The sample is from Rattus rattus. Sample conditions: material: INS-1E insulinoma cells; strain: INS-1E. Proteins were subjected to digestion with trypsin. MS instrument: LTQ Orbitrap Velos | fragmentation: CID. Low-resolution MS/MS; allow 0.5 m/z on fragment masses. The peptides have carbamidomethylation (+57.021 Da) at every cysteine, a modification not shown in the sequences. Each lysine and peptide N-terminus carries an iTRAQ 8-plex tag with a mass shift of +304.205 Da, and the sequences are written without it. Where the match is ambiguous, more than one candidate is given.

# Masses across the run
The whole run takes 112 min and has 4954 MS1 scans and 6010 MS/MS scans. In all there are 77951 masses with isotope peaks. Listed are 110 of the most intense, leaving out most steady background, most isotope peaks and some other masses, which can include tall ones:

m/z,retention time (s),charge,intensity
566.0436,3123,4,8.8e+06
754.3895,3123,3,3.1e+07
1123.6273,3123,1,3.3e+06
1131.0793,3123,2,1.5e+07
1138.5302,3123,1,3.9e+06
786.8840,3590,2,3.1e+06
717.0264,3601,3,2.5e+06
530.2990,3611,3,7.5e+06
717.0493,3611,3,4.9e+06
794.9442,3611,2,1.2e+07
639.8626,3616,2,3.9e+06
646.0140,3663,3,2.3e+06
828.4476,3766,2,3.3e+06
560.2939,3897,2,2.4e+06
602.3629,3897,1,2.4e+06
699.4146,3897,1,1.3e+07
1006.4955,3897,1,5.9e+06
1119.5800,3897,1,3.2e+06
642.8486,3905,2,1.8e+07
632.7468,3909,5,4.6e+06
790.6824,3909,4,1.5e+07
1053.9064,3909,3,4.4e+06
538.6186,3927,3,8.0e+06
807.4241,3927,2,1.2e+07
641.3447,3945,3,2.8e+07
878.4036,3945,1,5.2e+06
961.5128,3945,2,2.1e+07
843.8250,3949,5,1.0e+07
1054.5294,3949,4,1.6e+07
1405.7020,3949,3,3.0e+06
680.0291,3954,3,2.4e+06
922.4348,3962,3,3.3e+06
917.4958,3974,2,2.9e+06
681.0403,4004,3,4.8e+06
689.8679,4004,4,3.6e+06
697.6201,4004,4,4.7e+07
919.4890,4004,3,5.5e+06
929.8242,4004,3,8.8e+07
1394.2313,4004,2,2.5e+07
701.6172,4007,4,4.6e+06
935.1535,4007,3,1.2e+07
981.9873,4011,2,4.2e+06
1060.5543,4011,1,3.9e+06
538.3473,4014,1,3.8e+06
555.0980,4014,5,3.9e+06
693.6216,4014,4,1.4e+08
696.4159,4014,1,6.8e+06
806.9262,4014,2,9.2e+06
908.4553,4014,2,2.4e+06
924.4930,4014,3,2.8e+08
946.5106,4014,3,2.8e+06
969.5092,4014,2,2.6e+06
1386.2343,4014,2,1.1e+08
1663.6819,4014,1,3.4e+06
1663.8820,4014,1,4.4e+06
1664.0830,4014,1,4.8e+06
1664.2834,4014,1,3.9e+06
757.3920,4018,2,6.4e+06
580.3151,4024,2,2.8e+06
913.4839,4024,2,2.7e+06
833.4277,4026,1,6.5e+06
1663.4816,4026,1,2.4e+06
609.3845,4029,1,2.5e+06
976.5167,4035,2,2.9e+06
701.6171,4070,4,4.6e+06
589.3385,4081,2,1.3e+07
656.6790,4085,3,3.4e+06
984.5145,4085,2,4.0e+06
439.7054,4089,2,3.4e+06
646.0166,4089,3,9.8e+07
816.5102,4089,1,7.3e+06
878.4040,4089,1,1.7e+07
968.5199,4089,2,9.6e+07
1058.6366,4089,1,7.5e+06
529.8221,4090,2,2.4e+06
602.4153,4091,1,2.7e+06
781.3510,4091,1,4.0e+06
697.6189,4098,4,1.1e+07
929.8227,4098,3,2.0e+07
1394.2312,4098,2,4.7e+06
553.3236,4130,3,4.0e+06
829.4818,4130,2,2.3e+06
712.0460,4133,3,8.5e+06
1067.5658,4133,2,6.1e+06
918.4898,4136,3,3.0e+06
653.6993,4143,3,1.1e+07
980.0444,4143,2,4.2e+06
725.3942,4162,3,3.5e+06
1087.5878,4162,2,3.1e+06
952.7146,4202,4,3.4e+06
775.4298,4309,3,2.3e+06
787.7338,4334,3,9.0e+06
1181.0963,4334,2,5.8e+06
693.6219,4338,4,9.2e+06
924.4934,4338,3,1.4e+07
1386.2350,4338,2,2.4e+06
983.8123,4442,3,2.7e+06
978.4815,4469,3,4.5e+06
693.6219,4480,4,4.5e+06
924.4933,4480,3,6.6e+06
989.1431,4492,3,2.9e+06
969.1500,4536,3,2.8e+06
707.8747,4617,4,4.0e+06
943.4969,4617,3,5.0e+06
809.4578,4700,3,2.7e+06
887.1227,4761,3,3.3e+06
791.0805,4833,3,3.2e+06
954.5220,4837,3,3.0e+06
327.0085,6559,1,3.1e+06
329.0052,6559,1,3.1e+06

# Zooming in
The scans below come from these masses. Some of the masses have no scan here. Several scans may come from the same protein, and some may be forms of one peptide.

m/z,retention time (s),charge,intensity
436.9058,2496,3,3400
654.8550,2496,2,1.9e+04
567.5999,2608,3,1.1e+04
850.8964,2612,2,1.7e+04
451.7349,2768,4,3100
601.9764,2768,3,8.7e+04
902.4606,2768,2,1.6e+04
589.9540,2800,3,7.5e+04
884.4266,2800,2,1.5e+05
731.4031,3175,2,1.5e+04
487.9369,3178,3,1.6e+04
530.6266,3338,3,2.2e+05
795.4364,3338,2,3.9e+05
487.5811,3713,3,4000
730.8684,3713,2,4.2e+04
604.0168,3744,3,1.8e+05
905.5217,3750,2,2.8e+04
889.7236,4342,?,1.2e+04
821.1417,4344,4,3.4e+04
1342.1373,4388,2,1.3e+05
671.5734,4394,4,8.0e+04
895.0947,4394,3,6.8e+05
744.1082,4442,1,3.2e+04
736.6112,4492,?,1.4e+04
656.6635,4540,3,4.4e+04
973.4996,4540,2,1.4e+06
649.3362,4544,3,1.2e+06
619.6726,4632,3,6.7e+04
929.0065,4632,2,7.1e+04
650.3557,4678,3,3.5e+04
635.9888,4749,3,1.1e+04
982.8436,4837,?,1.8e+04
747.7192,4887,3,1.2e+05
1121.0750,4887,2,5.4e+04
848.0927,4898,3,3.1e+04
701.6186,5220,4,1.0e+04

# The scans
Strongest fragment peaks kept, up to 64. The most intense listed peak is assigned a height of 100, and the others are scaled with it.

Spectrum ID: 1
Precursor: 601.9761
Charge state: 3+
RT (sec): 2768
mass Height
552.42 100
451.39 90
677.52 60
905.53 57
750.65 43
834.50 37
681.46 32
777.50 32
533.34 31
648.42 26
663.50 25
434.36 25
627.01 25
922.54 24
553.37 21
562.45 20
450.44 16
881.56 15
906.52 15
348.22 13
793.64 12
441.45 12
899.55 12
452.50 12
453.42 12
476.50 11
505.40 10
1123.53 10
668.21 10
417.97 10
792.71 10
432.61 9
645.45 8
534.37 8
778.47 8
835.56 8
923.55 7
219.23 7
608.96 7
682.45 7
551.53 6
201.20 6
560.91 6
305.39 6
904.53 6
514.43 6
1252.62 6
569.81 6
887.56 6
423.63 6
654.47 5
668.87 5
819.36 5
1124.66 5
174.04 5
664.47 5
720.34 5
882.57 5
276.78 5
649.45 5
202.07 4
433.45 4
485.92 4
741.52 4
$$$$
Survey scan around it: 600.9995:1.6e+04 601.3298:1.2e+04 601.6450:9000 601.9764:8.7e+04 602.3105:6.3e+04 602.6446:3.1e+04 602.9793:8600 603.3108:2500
Ions assigned:
451.39	y1
552.42	y2
276.78	y2++
681.46	y3
899.55	y4
450.44	y4++
485.92	y5++
514.43	y6++
434.36	b1
533.34	b2
648.42	b3
777.50	b4
834.50	b5
417.97	b5++
905.53	b6
1123.53	b7
562.45	b7++
1252.62	b8
627.01	b8++
677.52	b9++
663.50	y3-H2O
881.56	y4-H2O
569.81	y7-H2O++
887.56	b6-H2O
505.40	a2
452.50	y1 isotope
553.37	y2 isotope
649.45	b3 isotope
682.45	y3 isotope
778.47	b4 isotope
835.56	b5 isotope
906.52	b6 isotope
1124.66	b7 isotope
Leading candidate: EVDEGAW[Dioxidation]ETK (prob. 0.90)
From: Protein LYRIC (Mtdh, Q9Z1W6, Rattus norvegicus)

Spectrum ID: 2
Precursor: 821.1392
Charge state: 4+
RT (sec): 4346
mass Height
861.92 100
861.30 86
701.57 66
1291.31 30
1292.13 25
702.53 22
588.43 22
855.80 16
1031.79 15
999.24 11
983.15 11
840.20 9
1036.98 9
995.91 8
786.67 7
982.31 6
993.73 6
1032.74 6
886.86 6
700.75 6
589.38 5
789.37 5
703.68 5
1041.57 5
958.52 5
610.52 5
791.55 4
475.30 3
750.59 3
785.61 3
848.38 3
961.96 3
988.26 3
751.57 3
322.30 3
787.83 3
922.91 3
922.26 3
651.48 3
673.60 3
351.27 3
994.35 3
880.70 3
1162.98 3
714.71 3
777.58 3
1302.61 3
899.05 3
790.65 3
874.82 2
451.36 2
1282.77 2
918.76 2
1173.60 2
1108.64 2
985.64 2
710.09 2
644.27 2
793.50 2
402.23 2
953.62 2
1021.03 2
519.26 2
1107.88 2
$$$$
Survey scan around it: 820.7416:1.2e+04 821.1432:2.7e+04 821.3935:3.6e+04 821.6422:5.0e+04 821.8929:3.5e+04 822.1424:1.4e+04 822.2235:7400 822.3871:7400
Ions assigned:
644.27	y5
1031.79	y17++
1291.31	y21++
861.30	y21+++
475.30	b2
588.43	b3
701.57	b4
958.52	b6
789.37	y6-H2O
589.38	b3 isotope
702.53	b4 isotope
Leading candidate: LGLIPCNM[Oxidation]VSEIHADDEEMM[Dioxidation]DQLLR (prob. 0.25) or LGLIPCNM[Oxidation]VSEIHADDEEM[Dioxidation]MDQLLR (prob. 0.10) or other (prob. 0.65)
The fragments leave the site open.
From: RIMS binding protein 2 (Rimbp2, D4A2L1, Rattus norvegicus), if the peptide is right

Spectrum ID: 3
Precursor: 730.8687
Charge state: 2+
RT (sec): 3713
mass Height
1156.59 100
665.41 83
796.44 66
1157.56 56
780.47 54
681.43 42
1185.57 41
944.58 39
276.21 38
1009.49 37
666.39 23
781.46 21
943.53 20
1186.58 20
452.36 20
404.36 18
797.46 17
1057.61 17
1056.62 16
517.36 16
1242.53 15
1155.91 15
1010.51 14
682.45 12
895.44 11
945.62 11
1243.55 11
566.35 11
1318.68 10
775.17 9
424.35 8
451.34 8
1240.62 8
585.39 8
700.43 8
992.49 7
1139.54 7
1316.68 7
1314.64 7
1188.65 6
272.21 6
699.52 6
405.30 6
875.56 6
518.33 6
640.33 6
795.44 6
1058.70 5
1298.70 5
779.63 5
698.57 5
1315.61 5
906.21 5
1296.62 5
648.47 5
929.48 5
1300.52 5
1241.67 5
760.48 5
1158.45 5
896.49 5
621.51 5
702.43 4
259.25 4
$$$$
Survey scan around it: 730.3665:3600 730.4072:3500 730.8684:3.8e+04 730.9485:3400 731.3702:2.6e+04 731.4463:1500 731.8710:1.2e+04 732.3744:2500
Ions assigned:
276.21	y2
405.30	y3
665.41	y5
780.47	y6
895.44	y7
1009.49	y8
452.36	b1
566.35	b2
681.43	b3
796.44	b4
943.53	b5
1056.62	b6
1185.57	b7
259.25	y2-NH3
648.47	y5-NH3
992.49	y8-NH3
424.35	a1
666.39	y5 isotope
682.45	b3 isotope
781.46	y6 isotope
797.46	b4 isotope
896.49	y7 isotope
1010.51	y8 isotope
1186.58	b7 isotope
Leading candidate: FNDDFIETR (prob. 0.99)
From: Sorting nexin 7 (Snx7, F7EXP7, Rattus norvegicus)

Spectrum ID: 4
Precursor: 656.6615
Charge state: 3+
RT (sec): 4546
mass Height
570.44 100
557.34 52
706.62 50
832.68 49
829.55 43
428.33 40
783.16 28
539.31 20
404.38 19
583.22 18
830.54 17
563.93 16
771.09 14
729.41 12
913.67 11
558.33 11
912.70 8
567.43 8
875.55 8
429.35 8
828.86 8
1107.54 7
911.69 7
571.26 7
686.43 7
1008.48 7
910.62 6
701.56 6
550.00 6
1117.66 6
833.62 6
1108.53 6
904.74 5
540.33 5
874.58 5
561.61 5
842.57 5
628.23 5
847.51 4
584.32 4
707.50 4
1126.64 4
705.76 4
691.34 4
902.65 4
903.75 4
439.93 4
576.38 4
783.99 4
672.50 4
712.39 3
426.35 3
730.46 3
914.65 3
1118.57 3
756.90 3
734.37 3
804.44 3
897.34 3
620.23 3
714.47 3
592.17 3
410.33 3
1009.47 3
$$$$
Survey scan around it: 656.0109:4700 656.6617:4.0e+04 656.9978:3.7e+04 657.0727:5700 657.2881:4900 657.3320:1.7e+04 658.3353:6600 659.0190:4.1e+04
Ions assigned:
428.33	y4
557.34	y5
672.50	y6
729.41	y7
842.57	y8
1117.66	y10
701.56	y12++
783.16	y13++
404.38	b1
567.43	b2
714.47	b3
1126.64	b6
563.93	b6++
706.62	b9++
771.09	b10++
410.33	y4-H2O
686.43	a3
539.31	y5-H2O or a2
429.35	y4 isotope
558.33	y5 isotope
730.46	y7 isotope
1118.57	y10 isotope
Leading candidate: VYFDFQIGDEPVGR with a sodium ion in place of a proton (+21.982 Da); the site is not settled (prob. 0.90)
From: Peptidyl-prolyl cis-trans isomerase B (Ppib, P24368, Rattus norvegicus)

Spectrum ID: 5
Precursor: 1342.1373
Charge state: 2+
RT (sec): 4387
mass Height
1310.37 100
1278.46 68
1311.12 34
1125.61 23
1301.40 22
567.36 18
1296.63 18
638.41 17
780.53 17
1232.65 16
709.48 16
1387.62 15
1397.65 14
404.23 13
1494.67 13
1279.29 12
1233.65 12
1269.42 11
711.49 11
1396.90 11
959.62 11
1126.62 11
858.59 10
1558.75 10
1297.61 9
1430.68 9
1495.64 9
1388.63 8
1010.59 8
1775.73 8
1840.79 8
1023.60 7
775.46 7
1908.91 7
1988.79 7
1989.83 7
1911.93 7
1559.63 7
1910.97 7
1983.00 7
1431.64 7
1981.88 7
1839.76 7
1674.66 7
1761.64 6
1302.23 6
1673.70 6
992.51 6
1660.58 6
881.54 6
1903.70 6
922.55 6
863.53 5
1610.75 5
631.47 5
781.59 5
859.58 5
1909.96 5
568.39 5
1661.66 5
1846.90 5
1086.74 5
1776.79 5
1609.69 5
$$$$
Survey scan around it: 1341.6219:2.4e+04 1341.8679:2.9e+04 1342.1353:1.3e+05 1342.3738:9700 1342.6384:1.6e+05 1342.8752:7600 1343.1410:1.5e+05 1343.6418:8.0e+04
Ions assigned:
631.47	y5
775.46	y7
922.55	y8
1023.60	y9
1296.63	y11
1558.75	y13
1673.70	y14
1903.70	y16
404.23	b1
567.36	b2
638.41	b3
709.48	b4
780.53	b5
881.54	b6
1010.59	b7
1125.61	b8
1387.62	b10
1908.91	b14
863.53	b6-H2O
992.51	b7-H2O
568.39	b2 isotope
781.59	b5 isotope
1126.62	b8 isotope
1297.61	y11 isotope
1388.63	b10 isotope
1559.63	y13 isotope
1674.66	y14 isotope
1909.96	b14 isotope
Leading candidate: VYAAATEDM[Oxidation]DCLTFGSPVLM[Oxidation]R (prob. 0.99)
From: Flap endonuclease 1 (Fen1, Q5XIP6, Rattus norvegicus)

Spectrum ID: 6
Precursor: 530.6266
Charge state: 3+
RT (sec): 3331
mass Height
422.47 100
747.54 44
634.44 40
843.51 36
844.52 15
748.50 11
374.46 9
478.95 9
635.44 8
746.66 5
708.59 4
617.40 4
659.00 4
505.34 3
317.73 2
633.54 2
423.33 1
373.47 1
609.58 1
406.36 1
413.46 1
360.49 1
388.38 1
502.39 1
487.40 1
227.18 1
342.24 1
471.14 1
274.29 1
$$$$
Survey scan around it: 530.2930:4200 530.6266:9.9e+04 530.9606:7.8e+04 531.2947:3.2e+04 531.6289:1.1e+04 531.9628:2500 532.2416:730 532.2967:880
Ions assigned:
617.40	y5
843.51	y7
422.47	y7++
478.95	y8++
406.36	b1
505.34	b2
634.44	b3
317.73	b3++
747.54	b4
659.00	b9++
708.59	b10++
635.44	b3 isotope
748.50	b4 isotope
Leading candidate: TVEIPEDEVVR (prob. 0.99)
From: Protein LYRIC (Mtdh, Q9Z1W6, Rattus norvegicus)

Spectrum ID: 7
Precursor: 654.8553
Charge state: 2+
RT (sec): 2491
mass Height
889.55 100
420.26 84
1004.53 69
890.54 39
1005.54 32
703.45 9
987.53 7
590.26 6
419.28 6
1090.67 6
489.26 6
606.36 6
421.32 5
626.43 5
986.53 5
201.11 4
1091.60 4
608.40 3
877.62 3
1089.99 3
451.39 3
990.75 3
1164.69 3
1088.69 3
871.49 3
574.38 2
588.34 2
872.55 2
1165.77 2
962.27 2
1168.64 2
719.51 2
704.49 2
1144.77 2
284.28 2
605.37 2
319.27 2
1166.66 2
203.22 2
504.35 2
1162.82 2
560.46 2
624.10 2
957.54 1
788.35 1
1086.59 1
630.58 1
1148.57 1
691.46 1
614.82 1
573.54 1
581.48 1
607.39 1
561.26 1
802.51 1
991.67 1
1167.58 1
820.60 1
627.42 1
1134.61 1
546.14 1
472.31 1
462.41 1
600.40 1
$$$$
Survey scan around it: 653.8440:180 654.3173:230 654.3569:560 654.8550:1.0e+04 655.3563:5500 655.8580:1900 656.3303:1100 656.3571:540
Ions assigned:
489.26	y5
590.26	y6
703.45	y7
889.55	y9
420.26	b1
606.36	b3
877.62	b6
990.75	b7
871.49	y9-H2O
588.34	b3-H2O
421.32	b1 isotope
607.39	b3 isotope
704.49	y7 isotope
890.54	y9 isotope
991.67	b7 isotope
Leading candidate: DGEITGLSGR (prob. 0.99)
From: Tripeptidyl-peptidase 2 (Tpp2, Q64560, Rattus norvegicus)

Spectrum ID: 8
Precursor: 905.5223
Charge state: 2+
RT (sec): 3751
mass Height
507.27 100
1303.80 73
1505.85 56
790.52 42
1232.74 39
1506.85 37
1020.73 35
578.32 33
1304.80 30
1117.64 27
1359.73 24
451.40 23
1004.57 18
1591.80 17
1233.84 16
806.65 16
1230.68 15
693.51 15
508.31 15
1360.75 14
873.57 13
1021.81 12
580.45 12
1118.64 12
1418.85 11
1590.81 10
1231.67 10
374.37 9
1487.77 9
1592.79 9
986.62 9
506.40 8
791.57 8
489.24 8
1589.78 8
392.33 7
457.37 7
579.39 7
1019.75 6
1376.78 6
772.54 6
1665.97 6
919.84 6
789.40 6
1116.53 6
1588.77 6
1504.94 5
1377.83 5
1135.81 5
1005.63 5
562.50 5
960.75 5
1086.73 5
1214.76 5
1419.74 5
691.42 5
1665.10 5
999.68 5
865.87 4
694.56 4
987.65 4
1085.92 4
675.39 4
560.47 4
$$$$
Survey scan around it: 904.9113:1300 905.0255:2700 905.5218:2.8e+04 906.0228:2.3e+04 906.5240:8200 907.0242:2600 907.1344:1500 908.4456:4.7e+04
Ions assigned:
451.40	y1
580.45	y2
693.51	y3
806.65	y4
1020.73	y6
1135.81	y7
1232.74	y8
1303.80	y9
1418.85	y10
392.33	b1
507.27	b2
578.32	b3
675.39	b4
790.52	b5
1004.57	b7
1117.64	b8
1230.68	b9
1359.73	b10
562.50	y2-H2O
1214.76	y8-H2O
489.24	b2-H2O
560.47	b3-H2O
772.54	b5-H2O
873.57	b6-H2O
986.62	b7-H2O
508.31	b2 isotope
579.39	b3 isotope
694.56	y3 isotope
791.57	b5 isotope
987.65	b7-H2O isotope
1005.63	b7 isotope
1021.81	y6 isotope
1118.64	b8 isotope
1231.67	b9 isotope
1233.84	y8 isotope
1304.80	y9 isotope
1360.75	b10 isotope
1419.74	y10 isotope
Leading candidate: SDAPDTLLLEK (prob. 0.99)
From: Geranylgeranyl transferase type-2 subunit beta (Rabggtb, Q08603, Rattus norvegicus)

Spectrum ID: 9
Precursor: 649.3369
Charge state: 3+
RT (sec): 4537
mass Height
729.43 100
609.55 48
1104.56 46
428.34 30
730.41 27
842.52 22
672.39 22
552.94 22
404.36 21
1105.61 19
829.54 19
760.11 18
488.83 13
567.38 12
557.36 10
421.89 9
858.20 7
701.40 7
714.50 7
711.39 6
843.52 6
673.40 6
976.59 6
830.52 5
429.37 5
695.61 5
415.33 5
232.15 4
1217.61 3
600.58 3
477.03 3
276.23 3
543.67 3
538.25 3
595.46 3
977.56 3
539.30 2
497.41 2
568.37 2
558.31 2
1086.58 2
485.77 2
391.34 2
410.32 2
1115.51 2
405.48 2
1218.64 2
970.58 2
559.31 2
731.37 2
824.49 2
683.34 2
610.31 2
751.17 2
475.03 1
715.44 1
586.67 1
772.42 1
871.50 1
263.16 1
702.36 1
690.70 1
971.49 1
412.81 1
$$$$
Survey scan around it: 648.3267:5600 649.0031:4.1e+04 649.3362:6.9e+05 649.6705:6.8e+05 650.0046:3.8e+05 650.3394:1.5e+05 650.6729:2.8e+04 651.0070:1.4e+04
Compared with scan 4, the neutral mass is about 21.97 Da lighter. The peaks in common include scan 4's b1, b2, b3, y4, y5, y6, y7 and y8. Moved by the same mass, divided by the ion's charge: that scan's b6 to 1104.56, b6++ to 552.94, b9++ to 695.61, b10++ to 760.11.
Ions assigned:
232.15	y2
428.34	y4
557.36	y5
672.39	y6
729.43	y7
842.52	y8
421.89	y8++
970.58	y9
485.77	y9++
404.36	b1
567.38	b2
714.50	b3
829.54	b4
976.59	b5
488.83	b5++
1104.56	b6
552.94	b6++
1217.61	b7
609.55	b7++
695.61	b9++
760.11	b10++
858.20	b12++
711.39	y7-H2O
1086.58	b6-H2O
600.58	b7-H2O++
405.48	b1 isotope
429.37	y4 isotope
558.31	y5 isotope
568.37	b2 isotope
673.40	y6 isotope
715.44	b3 isotope
730.41	y7 isotope
830.52	b4 isotope
843.52	y8 isotope
971.49	y9 isotope
977.56	b5 isotope
1105.61	b6 isotope
1218.64	b7 isotope
Leading candidate: VYFDFQIGDEPVGR (prob. 0.99)
From: Peptidyl-prolyl cis-trans isomerase B (Ppib, P24368, Rattus norvegicus)

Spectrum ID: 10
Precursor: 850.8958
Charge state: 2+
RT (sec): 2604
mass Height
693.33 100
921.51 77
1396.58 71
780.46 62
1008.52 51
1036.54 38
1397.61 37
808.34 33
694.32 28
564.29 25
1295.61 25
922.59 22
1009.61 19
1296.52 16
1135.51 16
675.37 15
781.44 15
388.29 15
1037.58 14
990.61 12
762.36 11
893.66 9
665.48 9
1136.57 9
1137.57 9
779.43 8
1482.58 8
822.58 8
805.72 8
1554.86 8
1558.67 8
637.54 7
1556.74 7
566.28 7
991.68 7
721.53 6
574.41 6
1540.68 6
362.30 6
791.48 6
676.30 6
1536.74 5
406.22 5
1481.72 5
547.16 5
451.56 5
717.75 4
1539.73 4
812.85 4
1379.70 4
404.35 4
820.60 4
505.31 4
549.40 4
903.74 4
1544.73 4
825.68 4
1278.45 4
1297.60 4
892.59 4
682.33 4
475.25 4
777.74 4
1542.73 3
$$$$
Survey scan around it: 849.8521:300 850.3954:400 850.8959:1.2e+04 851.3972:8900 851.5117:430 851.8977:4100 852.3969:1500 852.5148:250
Ions assigned:
404.35	y4
564.29	y5
693.33	y6
808.34	y7
921.51	y8
1036.54	y9
1135.51	y10
1295.61	y11
406.22	b1
566.28	b2
665.48	b3
780.46	b4
893.66	b5
1008.52	b6
1297.60	b8
675.37	y6-H2O
762.36	b4-H2O
990.61	b6-H2O
637.54	a3
694.32	y6 isotope
781.44	b4 isotope
922.59	y8 isotope
991.68	b6-H2O isotope
1009.61	b6 isotope
1037.58	y9 isotope
1136.57	y10 isotope
1296.52	y11 isotope
Leading candidate: TCVDIDECATGR (prob. 0.99)
From: Nephronectin (Npnt, A0A0G2K8C1, Rattus norvegicus)

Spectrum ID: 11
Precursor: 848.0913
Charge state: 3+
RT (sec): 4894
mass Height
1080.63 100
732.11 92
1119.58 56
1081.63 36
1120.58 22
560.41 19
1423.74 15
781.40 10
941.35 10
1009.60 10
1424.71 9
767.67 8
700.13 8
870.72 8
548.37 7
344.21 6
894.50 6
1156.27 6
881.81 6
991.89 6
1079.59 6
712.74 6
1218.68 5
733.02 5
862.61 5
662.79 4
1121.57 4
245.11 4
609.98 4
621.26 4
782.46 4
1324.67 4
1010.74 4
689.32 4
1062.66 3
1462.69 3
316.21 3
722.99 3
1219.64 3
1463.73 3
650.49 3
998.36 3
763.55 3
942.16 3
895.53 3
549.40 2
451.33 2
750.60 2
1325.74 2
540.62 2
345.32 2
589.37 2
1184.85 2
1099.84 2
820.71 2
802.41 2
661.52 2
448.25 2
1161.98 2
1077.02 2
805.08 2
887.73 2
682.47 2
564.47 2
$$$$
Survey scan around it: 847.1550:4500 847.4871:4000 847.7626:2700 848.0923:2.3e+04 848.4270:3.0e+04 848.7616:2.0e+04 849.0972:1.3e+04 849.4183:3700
Ions assigned:
621.26	y5
781.40	y6
894.50	y7
1119.58	y9
560.41	y9++
1218.68	y10
609.98	y10++
1462.69	y12
732.11	y12++
767.67	y13++
862.61	b5
1009.60	b6
1080.63	b7
1324.67	b9
1423.74	b10
1156.27	b17++
1184.85	b18++
722.99	y12-H2O++
1062.66	b7-H2O
782.46	y6 isotope
895.53	y7 isotope
1010.74	b6 isotope
1081.63	b7 isotope
1120.58	y9 isotope
1219.64	y10 isotope
1325.74	b9 isotope
1424.71	b10 isotope
1463.73	y12 isotope
Leading candidate: TLLDDFAPM[Oxidation]VPQLCEM[Oxidation]LGR (prob. 0.99)
From: Importin-13 (Ipo13, Q9JM04, Rattus norvegicus)

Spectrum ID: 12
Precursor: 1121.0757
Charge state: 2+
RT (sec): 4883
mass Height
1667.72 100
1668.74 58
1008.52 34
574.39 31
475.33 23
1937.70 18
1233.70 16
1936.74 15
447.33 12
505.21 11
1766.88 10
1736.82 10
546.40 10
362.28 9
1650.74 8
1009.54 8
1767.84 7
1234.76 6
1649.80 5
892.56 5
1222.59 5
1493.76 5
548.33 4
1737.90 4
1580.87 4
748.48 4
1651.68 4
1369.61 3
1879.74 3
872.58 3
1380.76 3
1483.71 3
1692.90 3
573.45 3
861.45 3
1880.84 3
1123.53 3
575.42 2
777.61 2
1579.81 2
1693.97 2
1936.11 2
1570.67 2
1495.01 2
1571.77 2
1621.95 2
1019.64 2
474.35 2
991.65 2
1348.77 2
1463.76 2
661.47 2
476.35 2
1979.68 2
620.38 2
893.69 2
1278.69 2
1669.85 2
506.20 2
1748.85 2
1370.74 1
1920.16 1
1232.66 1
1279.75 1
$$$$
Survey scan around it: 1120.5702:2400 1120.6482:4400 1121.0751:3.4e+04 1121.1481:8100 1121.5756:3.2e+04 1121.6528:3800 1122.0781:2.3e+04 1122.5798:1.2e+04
Ions assigned:
505.21	y4
748.48	y6
861.45	y7
1008.52	y8
1123.53	y9
1222.59	y10
1369.61	y11
1483.71	y12
1570.67	y13
1667.72	y14
1766.88	y15
362.28	b1
475.33	b2
574.39	b3
872.58	b6
1019.64	b7
1233.70	b9
1380.76	b10
1493.76	b11
1621.95	b12
1736.82	b13
1649.80	y14-H2O
1650.74	y14-NH3
1748.85	y15-H2O
447.33	a2
546.40	a3
991.65	a7
476.35	b2 isotope
506.20	y4 isotope
575.42	b3 isotope
1009.54	y8 isotope
1234.76	b9 isotope
1370.74	y11 isotope
1571.77	y13 isotope
1651.68	y14-NH3 isotope
1668.74	y14 isotope
1737.90	b13 isotope
1767.84	y15 isotope
Leading candidate: GLVPSNFVDFIQDNESR (prob. 0.99)
From: RIMS binding protein 2 (Rimbp2, D4A2L1, Rattus norvegicus)

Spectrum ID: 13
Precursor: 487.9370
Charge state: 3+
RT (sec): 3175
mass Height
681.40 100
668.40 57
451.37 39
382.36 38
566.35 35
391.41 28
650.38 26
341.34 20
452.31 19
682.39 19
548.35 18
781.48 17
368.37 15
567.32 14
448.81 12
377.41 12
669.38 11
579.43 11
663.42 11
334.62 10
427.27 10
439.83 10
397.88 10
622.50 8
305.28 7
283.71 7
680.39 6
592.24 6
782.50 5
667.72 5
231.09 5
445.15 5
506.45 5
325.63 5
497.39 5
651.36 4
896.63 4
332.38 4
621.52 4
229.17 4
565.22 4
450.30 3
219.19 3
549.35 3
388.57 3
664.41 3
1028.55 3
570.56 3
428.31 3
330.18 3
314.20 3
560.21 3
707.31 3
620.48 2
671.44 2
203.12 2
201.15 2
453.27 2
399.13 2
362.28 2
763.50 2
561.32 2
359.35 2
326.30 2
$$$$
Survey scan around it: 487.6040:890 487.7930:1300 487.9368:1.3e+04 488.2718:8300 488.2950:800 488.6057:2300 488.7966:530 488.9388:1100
Ions assigned:
451.37	y1
566.35	y2
283.71	y2++
681.40	y3
341.34	y3++
397.88	y4++
668.40	b3
781.48	b4
391.41	b4++
896.63	b5
548.35	y2-H2O
663.42	y3-H2O
650.38	b3-H2O
763.50	b4-H2O
382.36	b4-H2O++
651.36	b3-H2O isotope
669.38	b3 isotope
682.39	y3 isotope
782.50	b4 isotope
Leading candidate: FDTIDDK (prob. 0.98)
From: Signal recognition particle receptor subunit alpha (Srpra, Q3KRC3, Rattus norvegicus)

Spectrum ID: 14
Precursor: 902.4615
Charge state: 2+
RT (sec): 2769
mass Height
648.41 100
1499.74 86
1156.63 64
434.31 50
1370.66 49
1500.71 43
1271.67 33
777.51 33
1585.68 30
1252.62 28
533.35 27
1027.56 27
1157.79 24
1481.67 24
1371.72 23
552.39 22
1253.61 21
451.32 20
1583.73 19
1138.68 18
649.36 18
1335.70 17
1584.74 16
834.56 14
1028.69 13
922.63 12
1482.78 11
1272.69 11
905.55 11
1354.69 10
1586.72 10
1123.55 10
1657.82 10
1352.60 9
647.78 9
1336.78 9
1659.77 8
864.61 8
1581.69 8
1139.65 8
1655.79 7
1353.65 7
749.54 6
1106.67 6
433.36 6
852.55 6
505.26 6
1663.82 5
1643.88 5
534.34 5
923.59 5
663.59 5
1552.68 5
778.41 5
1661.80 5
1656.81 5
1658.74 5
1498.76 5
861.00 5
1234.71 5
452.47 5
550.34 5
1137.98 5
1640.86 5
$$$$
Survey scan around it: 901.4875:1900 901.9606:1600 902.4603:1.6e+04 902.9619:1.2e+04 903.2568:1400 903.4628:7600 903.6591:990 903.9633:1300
Same neutral mass as scan 1, at another charge and at about the same time. Shared peaks include that scan's b3, b4, b5, b6, b7, b8, y1 and y2.
Ions assigned:
451.32	y1
552.39	y2
1027.56	y6
1156.63	y7
1271.67	y8
1370.66	y9
434.31	b1
533.35	b2
648.41	b3
777.51	b4
834.56	b5
905.55	b6
1123.55	b7
1252.62	b8
433.36	y1-H2O
663.59	y3-H2O
1138.68	y7-H2O
1234.71	b8-H2O
1335.70	b9-H2O
749.54	a4
452.47	y1 isotope
649.36	b3 isotope
778.41	b4 isotope
1028.69	y6 isotope
1157.79	y7 isotope
1272.69	y8 isotope
1336.78	b9-H2O isotope
1371.72	y9 isotope
Leading candidate: EVDEGAW[Dioxidation]ETK (prob. 0.90)
From: Protein LYRIC (Mtdh, Q9Z1W6, Rattus norvegicus)

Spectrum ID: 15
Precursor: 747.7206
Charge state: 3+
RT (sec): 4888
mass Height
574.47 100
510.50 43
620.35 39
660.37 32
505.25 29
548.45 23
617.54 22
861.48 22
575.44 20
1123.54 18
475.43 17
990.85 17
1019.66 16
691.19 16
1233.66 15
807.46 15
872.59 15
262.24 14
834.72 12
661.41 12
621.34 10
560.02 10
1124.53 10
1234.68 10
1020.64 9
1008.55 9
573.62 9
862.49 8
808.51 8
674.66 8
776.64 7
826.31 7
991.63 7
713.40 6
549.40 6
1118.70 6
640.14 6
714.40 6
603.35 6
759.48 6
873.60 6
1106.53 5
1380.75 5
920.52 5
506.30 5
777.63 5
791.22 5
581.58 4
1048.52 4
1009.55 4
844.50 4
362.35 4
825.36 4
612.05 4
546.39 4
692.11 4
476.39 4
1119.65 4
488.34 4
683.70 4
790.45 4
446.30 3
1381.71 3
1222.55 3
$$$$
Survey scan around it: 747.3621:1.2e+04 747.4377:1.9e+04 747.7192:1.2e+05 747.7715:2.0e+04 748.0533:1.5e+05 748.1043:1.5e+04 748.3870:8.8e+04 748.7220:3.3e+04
Same neutral mass as scan 12, in a different charge state and at about the same time. Recurring here: scan 12's b7, b9, b10, y4, y7, y8, y9 and y10.
Ions assigned:
262.24	y2
505.25	y4
620.35	y5
861.48	y7
1008.55	y8
1123.54	y9
1222.55	y10
612.05	y10++
834.72	y14++
362.35	b1
475.43	b2
574.47	b3
872.59	b6
1019.66	b7
510.50	b7++
1118.70	b8
560.02	b8++
1233.66	b9
617.54	b9++
1380.75	b10
691.19	b10++
990.85	b15++
488.34	y4-NH3
1106.53	y9-NH3
546.39	a3
476.39	b2 isotope
506.30	y4 isotope
575.44	b3 isotope
621.34	y5 isotope
862.49	y7 isotope
873.60	b6 isotope
1009.55	y8 isotope
1020.64	b7 isotope
1119.65	b8 isotope
1124.53	y9 isotope
1234.68	b9 isotope
1381.71	b10 isotope
Leading candidate: GLVPSNFVDFIQDNESR (prob. 0.99)
From: RIMS binding protein 2 (Rimbp2, D4A2L1, Rattus norvegicus)

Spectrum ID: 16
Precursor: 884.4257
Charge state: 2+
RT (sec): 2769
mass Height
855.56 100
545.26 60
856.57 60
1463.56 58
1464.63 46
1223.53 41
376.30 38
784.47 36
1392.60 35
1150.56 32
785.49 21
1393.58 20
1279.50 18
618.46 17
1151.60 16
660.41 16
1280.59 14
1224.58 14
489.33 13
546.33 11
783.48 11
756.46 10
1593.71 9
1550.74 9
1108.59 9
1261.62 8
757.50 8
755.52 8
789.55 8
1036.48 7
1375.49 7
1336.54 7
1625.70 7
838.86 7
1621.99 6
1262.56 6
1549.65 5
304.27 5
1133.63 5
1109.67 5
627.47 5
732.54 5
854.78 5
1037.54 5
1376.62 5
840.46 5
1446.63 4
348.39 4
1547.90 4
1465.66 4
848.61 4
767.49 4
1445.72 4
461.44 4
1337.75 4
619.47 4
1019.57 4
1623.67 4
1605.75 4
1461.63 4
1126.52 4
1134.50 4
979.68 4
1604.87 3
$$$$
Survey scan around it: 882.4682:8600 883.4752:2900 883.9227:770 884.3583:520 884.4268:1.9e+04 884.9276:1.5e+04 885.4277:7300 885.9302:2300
Ions assigned:
304.27	y2
545.26	y4
660.41	y5
1036.48	y8
1150.56	y9
1279.50	y10
1392.60	y11
376.30	b1
489.33	b2
618.46	b3
732.54	b4
1108.59	b7
1223.53	b8
1336.54	b9
1593.71	b11
1375.49	y11-NH3
1446.63	b10-H2O
348.39	a1
461.44	a2
546.33	y4 isotope
619.47	b3 isotope
1037.54	y8 isotope
1109.67	b7 isotope
1151.60	y9 isotope
1224.58	b8 isotope
1280.59	y10 isotope
1376.62	y11-NH3 isotope
1393.58	y11 isotope
Leading candidate: ALENCSEDLQER (prob. 0.99)
From: Carbonyl reductase [NADPH] 3 (Cbr3, B2GV72, Rattus norvegicus)

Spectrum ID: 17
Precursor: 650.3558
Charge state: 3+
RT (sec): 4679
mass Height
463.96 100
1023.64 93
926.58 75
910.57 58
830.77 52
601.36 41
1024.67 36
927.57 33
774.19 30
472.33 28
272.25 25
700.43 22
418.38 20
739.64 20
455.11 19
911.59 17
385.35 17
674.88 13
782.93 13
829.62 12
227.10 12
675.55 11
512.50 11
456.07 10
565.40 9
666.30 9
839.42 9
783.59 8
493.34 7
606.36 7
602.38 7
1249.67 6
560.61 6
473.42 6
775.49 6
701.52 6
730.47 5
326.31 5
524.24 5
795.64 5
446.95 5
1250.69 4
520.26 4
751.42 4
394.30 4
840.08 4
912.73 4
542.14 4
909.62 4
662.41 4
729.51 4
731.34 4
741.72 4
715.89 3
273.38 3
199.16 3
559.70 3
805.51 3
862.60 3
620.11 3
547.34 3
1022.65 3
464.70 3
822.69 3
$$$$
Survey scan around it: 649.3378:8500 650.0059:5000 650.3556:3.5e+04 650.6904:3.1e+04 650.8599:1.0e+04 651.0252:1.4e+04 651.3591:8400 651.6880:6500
Ions assigned:
272.25	y2
385.35	y3
472.33	y4
601.36	y5
700.43	y6
829.62	y7
926.58	y8
463.96	y8++
418.38	b1
565.40	b2
795.64	b4
910.57	b5
1023.64	b6
512.50	b6++
1249.67	b8
674.88	b9++
739.64	b10++
782.93	b11++
839.42	b12++
1022.65	y9-NH3
547.34	b2-H2O
730.47	b10-H2O++
774.19	b11-H2O++
830.77	b12-H2O++
473.42	y4 isotope
602.38	y5 isotope
701.52	y6 isotope
911.59	b5 isotope
927.57	y8 isotope
1024.67	b6 isotope
1250.69	b8 isotope
Leading candidate: IFTEDLPEVESLPR (prob. 0.99)
From: VPS39 subunit of HOPS complex (Vps39, A0A0G2KA50, Rattus norvegicus)

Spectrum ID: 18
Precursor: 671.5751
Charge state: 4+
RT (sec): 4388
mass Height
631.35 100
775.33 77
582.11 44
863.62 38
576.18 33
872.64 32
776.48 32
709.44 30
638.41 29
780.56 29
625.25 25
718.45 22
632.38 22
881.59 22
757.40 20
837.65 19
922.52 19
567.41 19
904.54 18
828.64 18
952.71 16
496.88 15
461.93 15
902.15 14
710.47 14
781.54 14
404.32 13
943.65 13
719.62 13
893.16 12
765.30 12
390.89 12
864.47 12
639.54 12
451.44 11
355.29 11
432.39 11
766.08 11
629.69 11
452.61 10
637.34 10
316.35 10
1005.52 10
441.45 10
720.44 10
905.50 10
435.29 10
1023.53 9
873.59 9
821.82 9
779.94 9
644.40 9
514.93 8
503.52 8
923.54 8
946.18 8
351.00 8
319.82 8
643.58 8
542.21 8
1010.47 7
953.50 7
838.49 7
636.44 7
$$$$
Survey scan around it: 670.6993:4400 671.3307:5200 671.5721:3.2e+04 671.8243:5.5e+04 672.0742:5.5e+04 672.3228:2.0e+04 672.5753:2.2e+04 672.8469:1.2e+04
The same neutral mass as scan 5, at another charge and at about the same time. The peaks in common include that scan's b3, b4, b5, b7, y5, y7, y8 and y9.
Ions assigned:
435.29	y3
631.35	y5
316.35	y5++
718.45	y6
775.33	y7
922.52	y8
461.93	y8++
1023.53	y9
779.94	y13++
837.65	y14++
902.15	y15++
952.71	y16++
404.32	b1
567.41	b2
638.41	b3
319.82	b3++
709.44	b4
780.56	b5
1010.47	b7
757.40	y7-H2O
904.54	y8-H2O
1005.52	y9-H2O
863.62	b6-H2O
872.64	b13-H2O++
881.59	b6 or b13++
632.38	y5 isotope
639.54	b3 isotope
710.47	b4 isotope
719.62	y6 isotope
776.48	y7 isotope
781.54	b5 isotope
864.47	b6-H2O isotope
923.54	y8 isotope
Leading candidate: VYAAATEDM[Oxidation]DCLTFGSPVLM[Oxidation]R (prob. 0.99)
From: Flap endonuclease 1 (Fen1, Q5XIP6, Rattus norvegicus)

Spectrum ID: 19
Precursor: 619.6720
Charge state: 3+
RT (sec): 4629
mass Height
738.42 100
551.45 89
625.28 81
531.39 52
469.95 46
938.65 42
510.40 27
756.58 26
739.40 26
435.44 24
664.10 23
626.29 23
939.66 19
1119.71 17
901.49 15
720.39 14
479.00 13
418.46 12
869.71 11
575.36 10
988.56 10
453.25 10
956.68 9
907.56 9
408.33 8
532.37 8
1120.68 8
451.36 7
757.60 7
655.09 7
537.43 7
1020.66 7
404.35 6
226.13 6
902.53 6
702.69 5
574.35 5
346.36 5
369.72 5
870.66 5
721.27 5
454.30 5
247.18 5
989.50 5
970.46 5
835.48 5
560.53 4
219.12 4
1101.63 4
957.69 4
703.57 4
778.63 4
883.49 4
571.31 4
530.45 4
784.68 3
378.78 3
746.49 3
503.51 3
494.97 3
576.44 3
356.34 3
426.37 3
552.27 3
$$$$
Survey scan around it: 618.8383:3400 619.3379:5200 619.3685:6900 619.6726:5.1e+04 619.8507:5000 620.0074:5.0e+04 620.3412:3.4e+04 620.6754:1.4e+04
Ions assigned:
453.25	y3
510.40	y4
625.28	y5
738.42	y6
369.72	y6++
901.49	y7
451.36	y7++
988.56	y8
494.97	y8++
1101.63	y9
551.45	y9++
664.10	y11++
418.46	b1
531.39	b2
756.58	b4
869.71	b5
956.68	b6
479.00	b6++
1119.71	b7
560.53	b7++
784.68	b11++
883.49	y7-H2O
970.46	y8-H2O
938.65	b6-H2O
469.95	b6-H2O++
503.51	a2
720.39	y12++ or y6-H2O
532.37	b2 isotope
626.29	y5 isotope
739.40	y6 isotope
757.60	b4 isotope
870.66	b5 isotope
902.53	y7 isotope
939.66	b6-H2O isotope
957.69	b6 isotope
989.50	y8 isotope
1120.68	b7 isotope
Leading candidate: LLPQLSYLDGYDR (prob. 0.99)
From: Acidic leucine-rich nuclear phosphoprotein 32 family member B (Anp32b, Q9EST6, Rattus norvegicus)

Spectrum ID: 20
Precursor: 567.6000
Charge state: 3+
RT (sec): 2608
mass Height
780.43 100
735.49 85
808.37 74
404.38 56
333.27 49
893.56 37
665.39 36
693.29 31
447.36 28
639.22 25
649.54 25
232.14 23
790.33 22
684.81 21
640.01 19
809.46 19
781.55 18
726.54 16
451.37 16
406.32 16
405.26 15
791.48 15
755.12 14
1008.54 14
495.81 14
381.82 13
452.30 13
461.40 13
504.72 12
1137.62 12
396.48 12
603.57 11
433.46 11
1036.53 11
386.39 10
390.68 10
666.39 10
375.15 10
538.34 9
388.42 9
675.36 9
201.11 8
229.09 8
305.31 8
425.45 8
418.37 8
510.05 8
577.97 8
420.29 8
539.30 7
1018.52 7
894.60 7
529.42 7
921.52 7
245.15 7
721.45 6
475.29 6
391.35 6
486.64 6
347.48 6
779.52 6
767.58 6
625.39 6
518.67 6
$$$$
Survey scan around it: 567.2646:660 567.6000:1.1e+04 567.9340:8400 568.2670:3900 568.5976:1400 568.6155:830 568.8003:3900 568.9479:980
The same neutral mass as scan 10, in a different charge state and at about the same time. The peaks in common include that scan's b4, b5, b6, y4, y6, y7, y8 and y9.
Ions assigned:
232.14	y2
333.27	y3
404.38	y4
693.29	y6
347.48	y6++
808.37	y7
921.52	y8
461.40	y8++
1036.53	y9
518.67	y9++
406.32	b1
665.39	b3
780.43	b4
893.56	b5
1008.54	b6
504.72	b6++
1137.62	b7
649.54	b8++
684.81	b9++
735.49	b10++
675.36	y6-H2O
790.33	y7-H2O
1018.52	y9-H2O
495.81	b6-H2O++
726.54	b10-H2O++
755.12	b11-H2O++
538.34	a2
405.26	y4 isotope
666.39	b3 isotope
781.55	b4 isotope
809.46	y7 isotope
894.60	b5 isotope
Leading candidate: TCVDIDECATGR (prob. 0.99)
From: Nephronectin (Npnt, A0A0G2K8C1, Rattus norvegicus)

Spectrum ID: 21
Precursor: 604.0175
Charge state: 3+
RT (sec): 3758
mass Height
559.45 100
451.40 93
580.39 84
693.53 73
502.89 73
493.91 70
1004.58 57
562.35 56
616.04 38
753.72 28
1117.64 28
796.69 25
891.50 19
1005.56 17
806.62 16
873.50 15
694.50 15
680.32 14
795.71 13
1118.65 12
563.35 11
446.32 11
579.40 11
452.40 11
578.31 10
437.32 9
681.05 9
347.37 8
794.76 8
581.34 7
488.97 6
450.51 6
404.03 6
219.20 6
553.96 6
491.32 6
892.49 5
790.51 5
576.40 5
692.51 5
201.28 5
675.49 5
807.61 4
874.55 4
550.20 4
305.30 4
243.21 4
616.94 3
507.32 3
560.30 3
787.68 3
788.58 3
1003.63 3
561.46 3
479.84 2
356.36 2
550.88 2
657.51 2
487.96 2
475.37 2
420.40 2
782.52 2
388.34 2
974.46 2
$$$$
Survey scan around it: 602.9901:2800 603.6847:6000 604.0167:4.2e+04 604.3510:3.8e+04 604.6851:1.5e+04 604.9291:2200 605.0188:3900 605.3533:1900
The same neutral mass as scan 8, in a different charge state and at about the same time. Recurring here: that scan's b3, b5, b7, b8, y1, y2, y3 and y4.
Ions assigned:
451.40	y1
580.39	y2
693.53	y3
347.37	y3++
806.62	y4
507.32	b2
578.31	b3
790.51	b5
891.50	b6
446.32	b6++
1004.58	b7
502.89	b7++
1117.64	b8
559.45	b8++
616.04	b9++
680.32	b10++
873.50	b6-H2O
437.32	b6-H2O++
493.91	b7-H2O++
452.40	y1 isotope
581.34	y2 isotope
694.50	y3 isotope
807.61	y4 isotope
874.55	b6-H2O isotope
892.49	b6 isotope
1005.56	b7 isotope
1118.65	b8 isotope
Leading candidate: SDAPDTLLLEK (prob. 0.99)
From: Geranylgeranyl transferase type-2 subunit beta (Rabggtb, Q08603, Rattus norvegicus)

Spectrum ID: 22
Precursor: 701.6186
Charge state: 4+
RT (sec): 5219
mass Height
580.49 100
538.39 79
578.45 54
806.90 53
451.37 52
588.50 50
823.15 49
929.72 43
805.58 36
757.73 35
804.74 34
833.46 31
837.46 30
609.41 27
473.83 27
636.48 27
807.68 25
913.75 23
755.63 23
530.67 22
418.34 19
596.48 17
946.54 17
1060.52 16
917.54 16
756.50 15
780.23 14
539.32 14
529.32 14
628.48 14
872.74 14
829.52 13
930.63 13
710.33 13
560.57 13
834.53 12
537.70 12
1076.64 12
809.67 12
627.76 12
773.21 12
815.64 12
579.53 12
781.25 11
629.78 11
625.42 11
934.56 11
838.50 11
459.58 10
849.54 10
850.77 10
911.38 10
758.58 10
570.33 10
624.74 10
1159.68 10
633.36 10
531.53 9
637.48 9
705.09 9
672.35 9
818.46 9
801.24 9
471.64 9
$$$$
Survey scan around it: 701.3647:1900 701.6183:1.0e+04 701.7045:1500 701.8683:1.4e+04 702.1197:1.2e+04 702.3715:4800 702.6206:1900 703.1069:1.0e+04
Ions assigned: -
Leading candidate: unknown

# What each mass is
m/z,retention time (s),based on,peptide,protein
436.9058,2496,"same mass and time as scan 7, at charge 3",DGEITGLSGR,Tpp2
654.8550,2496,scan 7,DGEITGLSGR,Tpp2
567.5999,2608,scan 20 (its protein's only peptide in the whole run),TCVDIDECATGR,Npnt (rests on one peptide)
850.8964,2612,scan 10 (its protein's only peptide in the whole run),TCVDIDECATGR,Npnt (rests on one peptide)
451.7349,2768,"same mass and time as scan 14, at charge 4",EVDEGAW[Dioxidation]ETK,Mtdh
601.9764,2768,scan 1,EVDEGAW[Dioxidation]ETK,Mtdh
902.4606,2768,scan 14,EVDEGAW[Dioxidation]ETK,Mtdh
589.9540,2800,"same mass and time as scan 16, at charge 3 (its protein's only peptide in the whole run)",ALENCSEDLQER,Cbr3 (rests on one peptide)
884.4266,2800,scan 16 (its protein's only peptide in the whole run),ALENCSEDLQER,Cbr3 (rests on one peptide)
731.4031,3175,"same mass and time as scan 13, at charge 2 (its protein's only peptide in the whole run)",FDTIDDK,Srpra (rests on one peptide)
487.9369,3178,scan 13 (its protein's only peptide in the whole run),FDTIDDK,Srpra (rests on one peptide)
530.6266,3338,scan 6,TVEIPEDEVVR,Mtdh
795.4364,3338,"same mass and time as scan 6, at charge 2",TVEIPEDEVVR,Mtdh
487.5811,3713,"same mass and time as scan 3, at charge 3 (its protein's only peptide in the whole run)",FNDDFIETR,Snx7 (rests on one peptide)
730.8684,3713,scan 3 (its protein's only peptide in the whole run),FNDDFIETR,Snx7 (rests on one peptide)
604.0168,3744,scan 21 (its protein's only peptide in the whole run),SDAPDTLLLEK,Rabggtb (rests on one peptide)
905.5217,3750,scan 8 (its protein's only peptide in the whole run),SDAPDTLLLEK,Rabggtb (rests on one peptide)
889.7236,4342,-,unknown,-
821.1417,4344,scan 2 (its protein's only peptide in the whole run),LGLIPCNM[Oxidation]VSEIHADDEEMM[Dioxidation]DQLLR (only a guess),"Rimbp2, if the peptide is right (rests on one peptide)"
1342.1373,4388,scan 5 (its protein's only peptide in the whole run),VYAAATEDM[Oxidation]DCLTFGSPVLM[Oxidation]R,Fen1 (rests on one peptide)
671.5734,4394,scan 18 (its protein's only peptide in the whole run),VYAAATEDM[Oxidation]DCLTFGSPVLM[Oxidation]R,Fen1 (rests on one peptide)
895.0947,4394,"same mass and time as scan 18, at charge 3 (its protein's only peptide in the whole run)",VYAAATEDM[Oxidation]DCLTFGSPVLM[Oxidation]R,Fen1 (rests on one peptide)
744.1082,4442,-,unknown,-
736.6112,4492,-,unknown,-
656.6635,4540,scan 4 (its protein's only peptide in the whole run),"VYFDFQIGDEPVGR and a sodium ion in place of a proton (+21.982 Da), position not fixed by the fragments",Ppib (rests on one peptide)
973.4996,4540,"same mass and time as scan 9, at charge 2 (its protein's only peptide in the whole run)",VYFDFQIGDEPVGR,Ppib (rests on one peptide)
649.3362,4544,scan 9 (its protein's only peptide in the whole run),VYFDFQIGDEPVGR,Ppib (rests on one peptide)
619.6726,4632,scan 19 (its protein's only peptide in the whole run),LLPQLSYLDGYDR,Anp32b (rests on one peptide)
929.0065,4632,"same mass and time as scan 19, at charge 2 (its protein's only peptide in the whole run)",LLPQLSYLDGYDR,Anp32b (rests on one peptide)
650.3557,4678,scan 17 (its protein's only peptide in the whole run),IFTEDLPEVESLPR,Vps39 (rests on one peptide)
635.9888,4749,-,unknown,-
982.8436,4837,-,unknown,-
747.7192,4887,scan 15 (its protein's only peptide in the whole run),GLVPSNFVDFIQDNESR,Rimbp2 (rests on one peptide)
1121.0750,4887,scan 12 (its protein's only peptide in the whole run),GLVPSNFVDFIQDNESR,Rimbp2 (rests on one peptide)
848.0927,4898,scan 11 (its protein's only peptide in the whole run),TLLDDFAPM[Oxidation]VPQLCEM[Oxidation]LGR,Ipo13 (rests on one peptide)
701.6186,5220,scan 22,unknown,-

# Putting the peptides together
- Scans 1, 6 and 14: 2 peptides of Protein LYRIC (Mtdh, Q9Z1W6, Rattus norvegicus). These scans cover residues 131-141 and 185-194 of its 581 residues.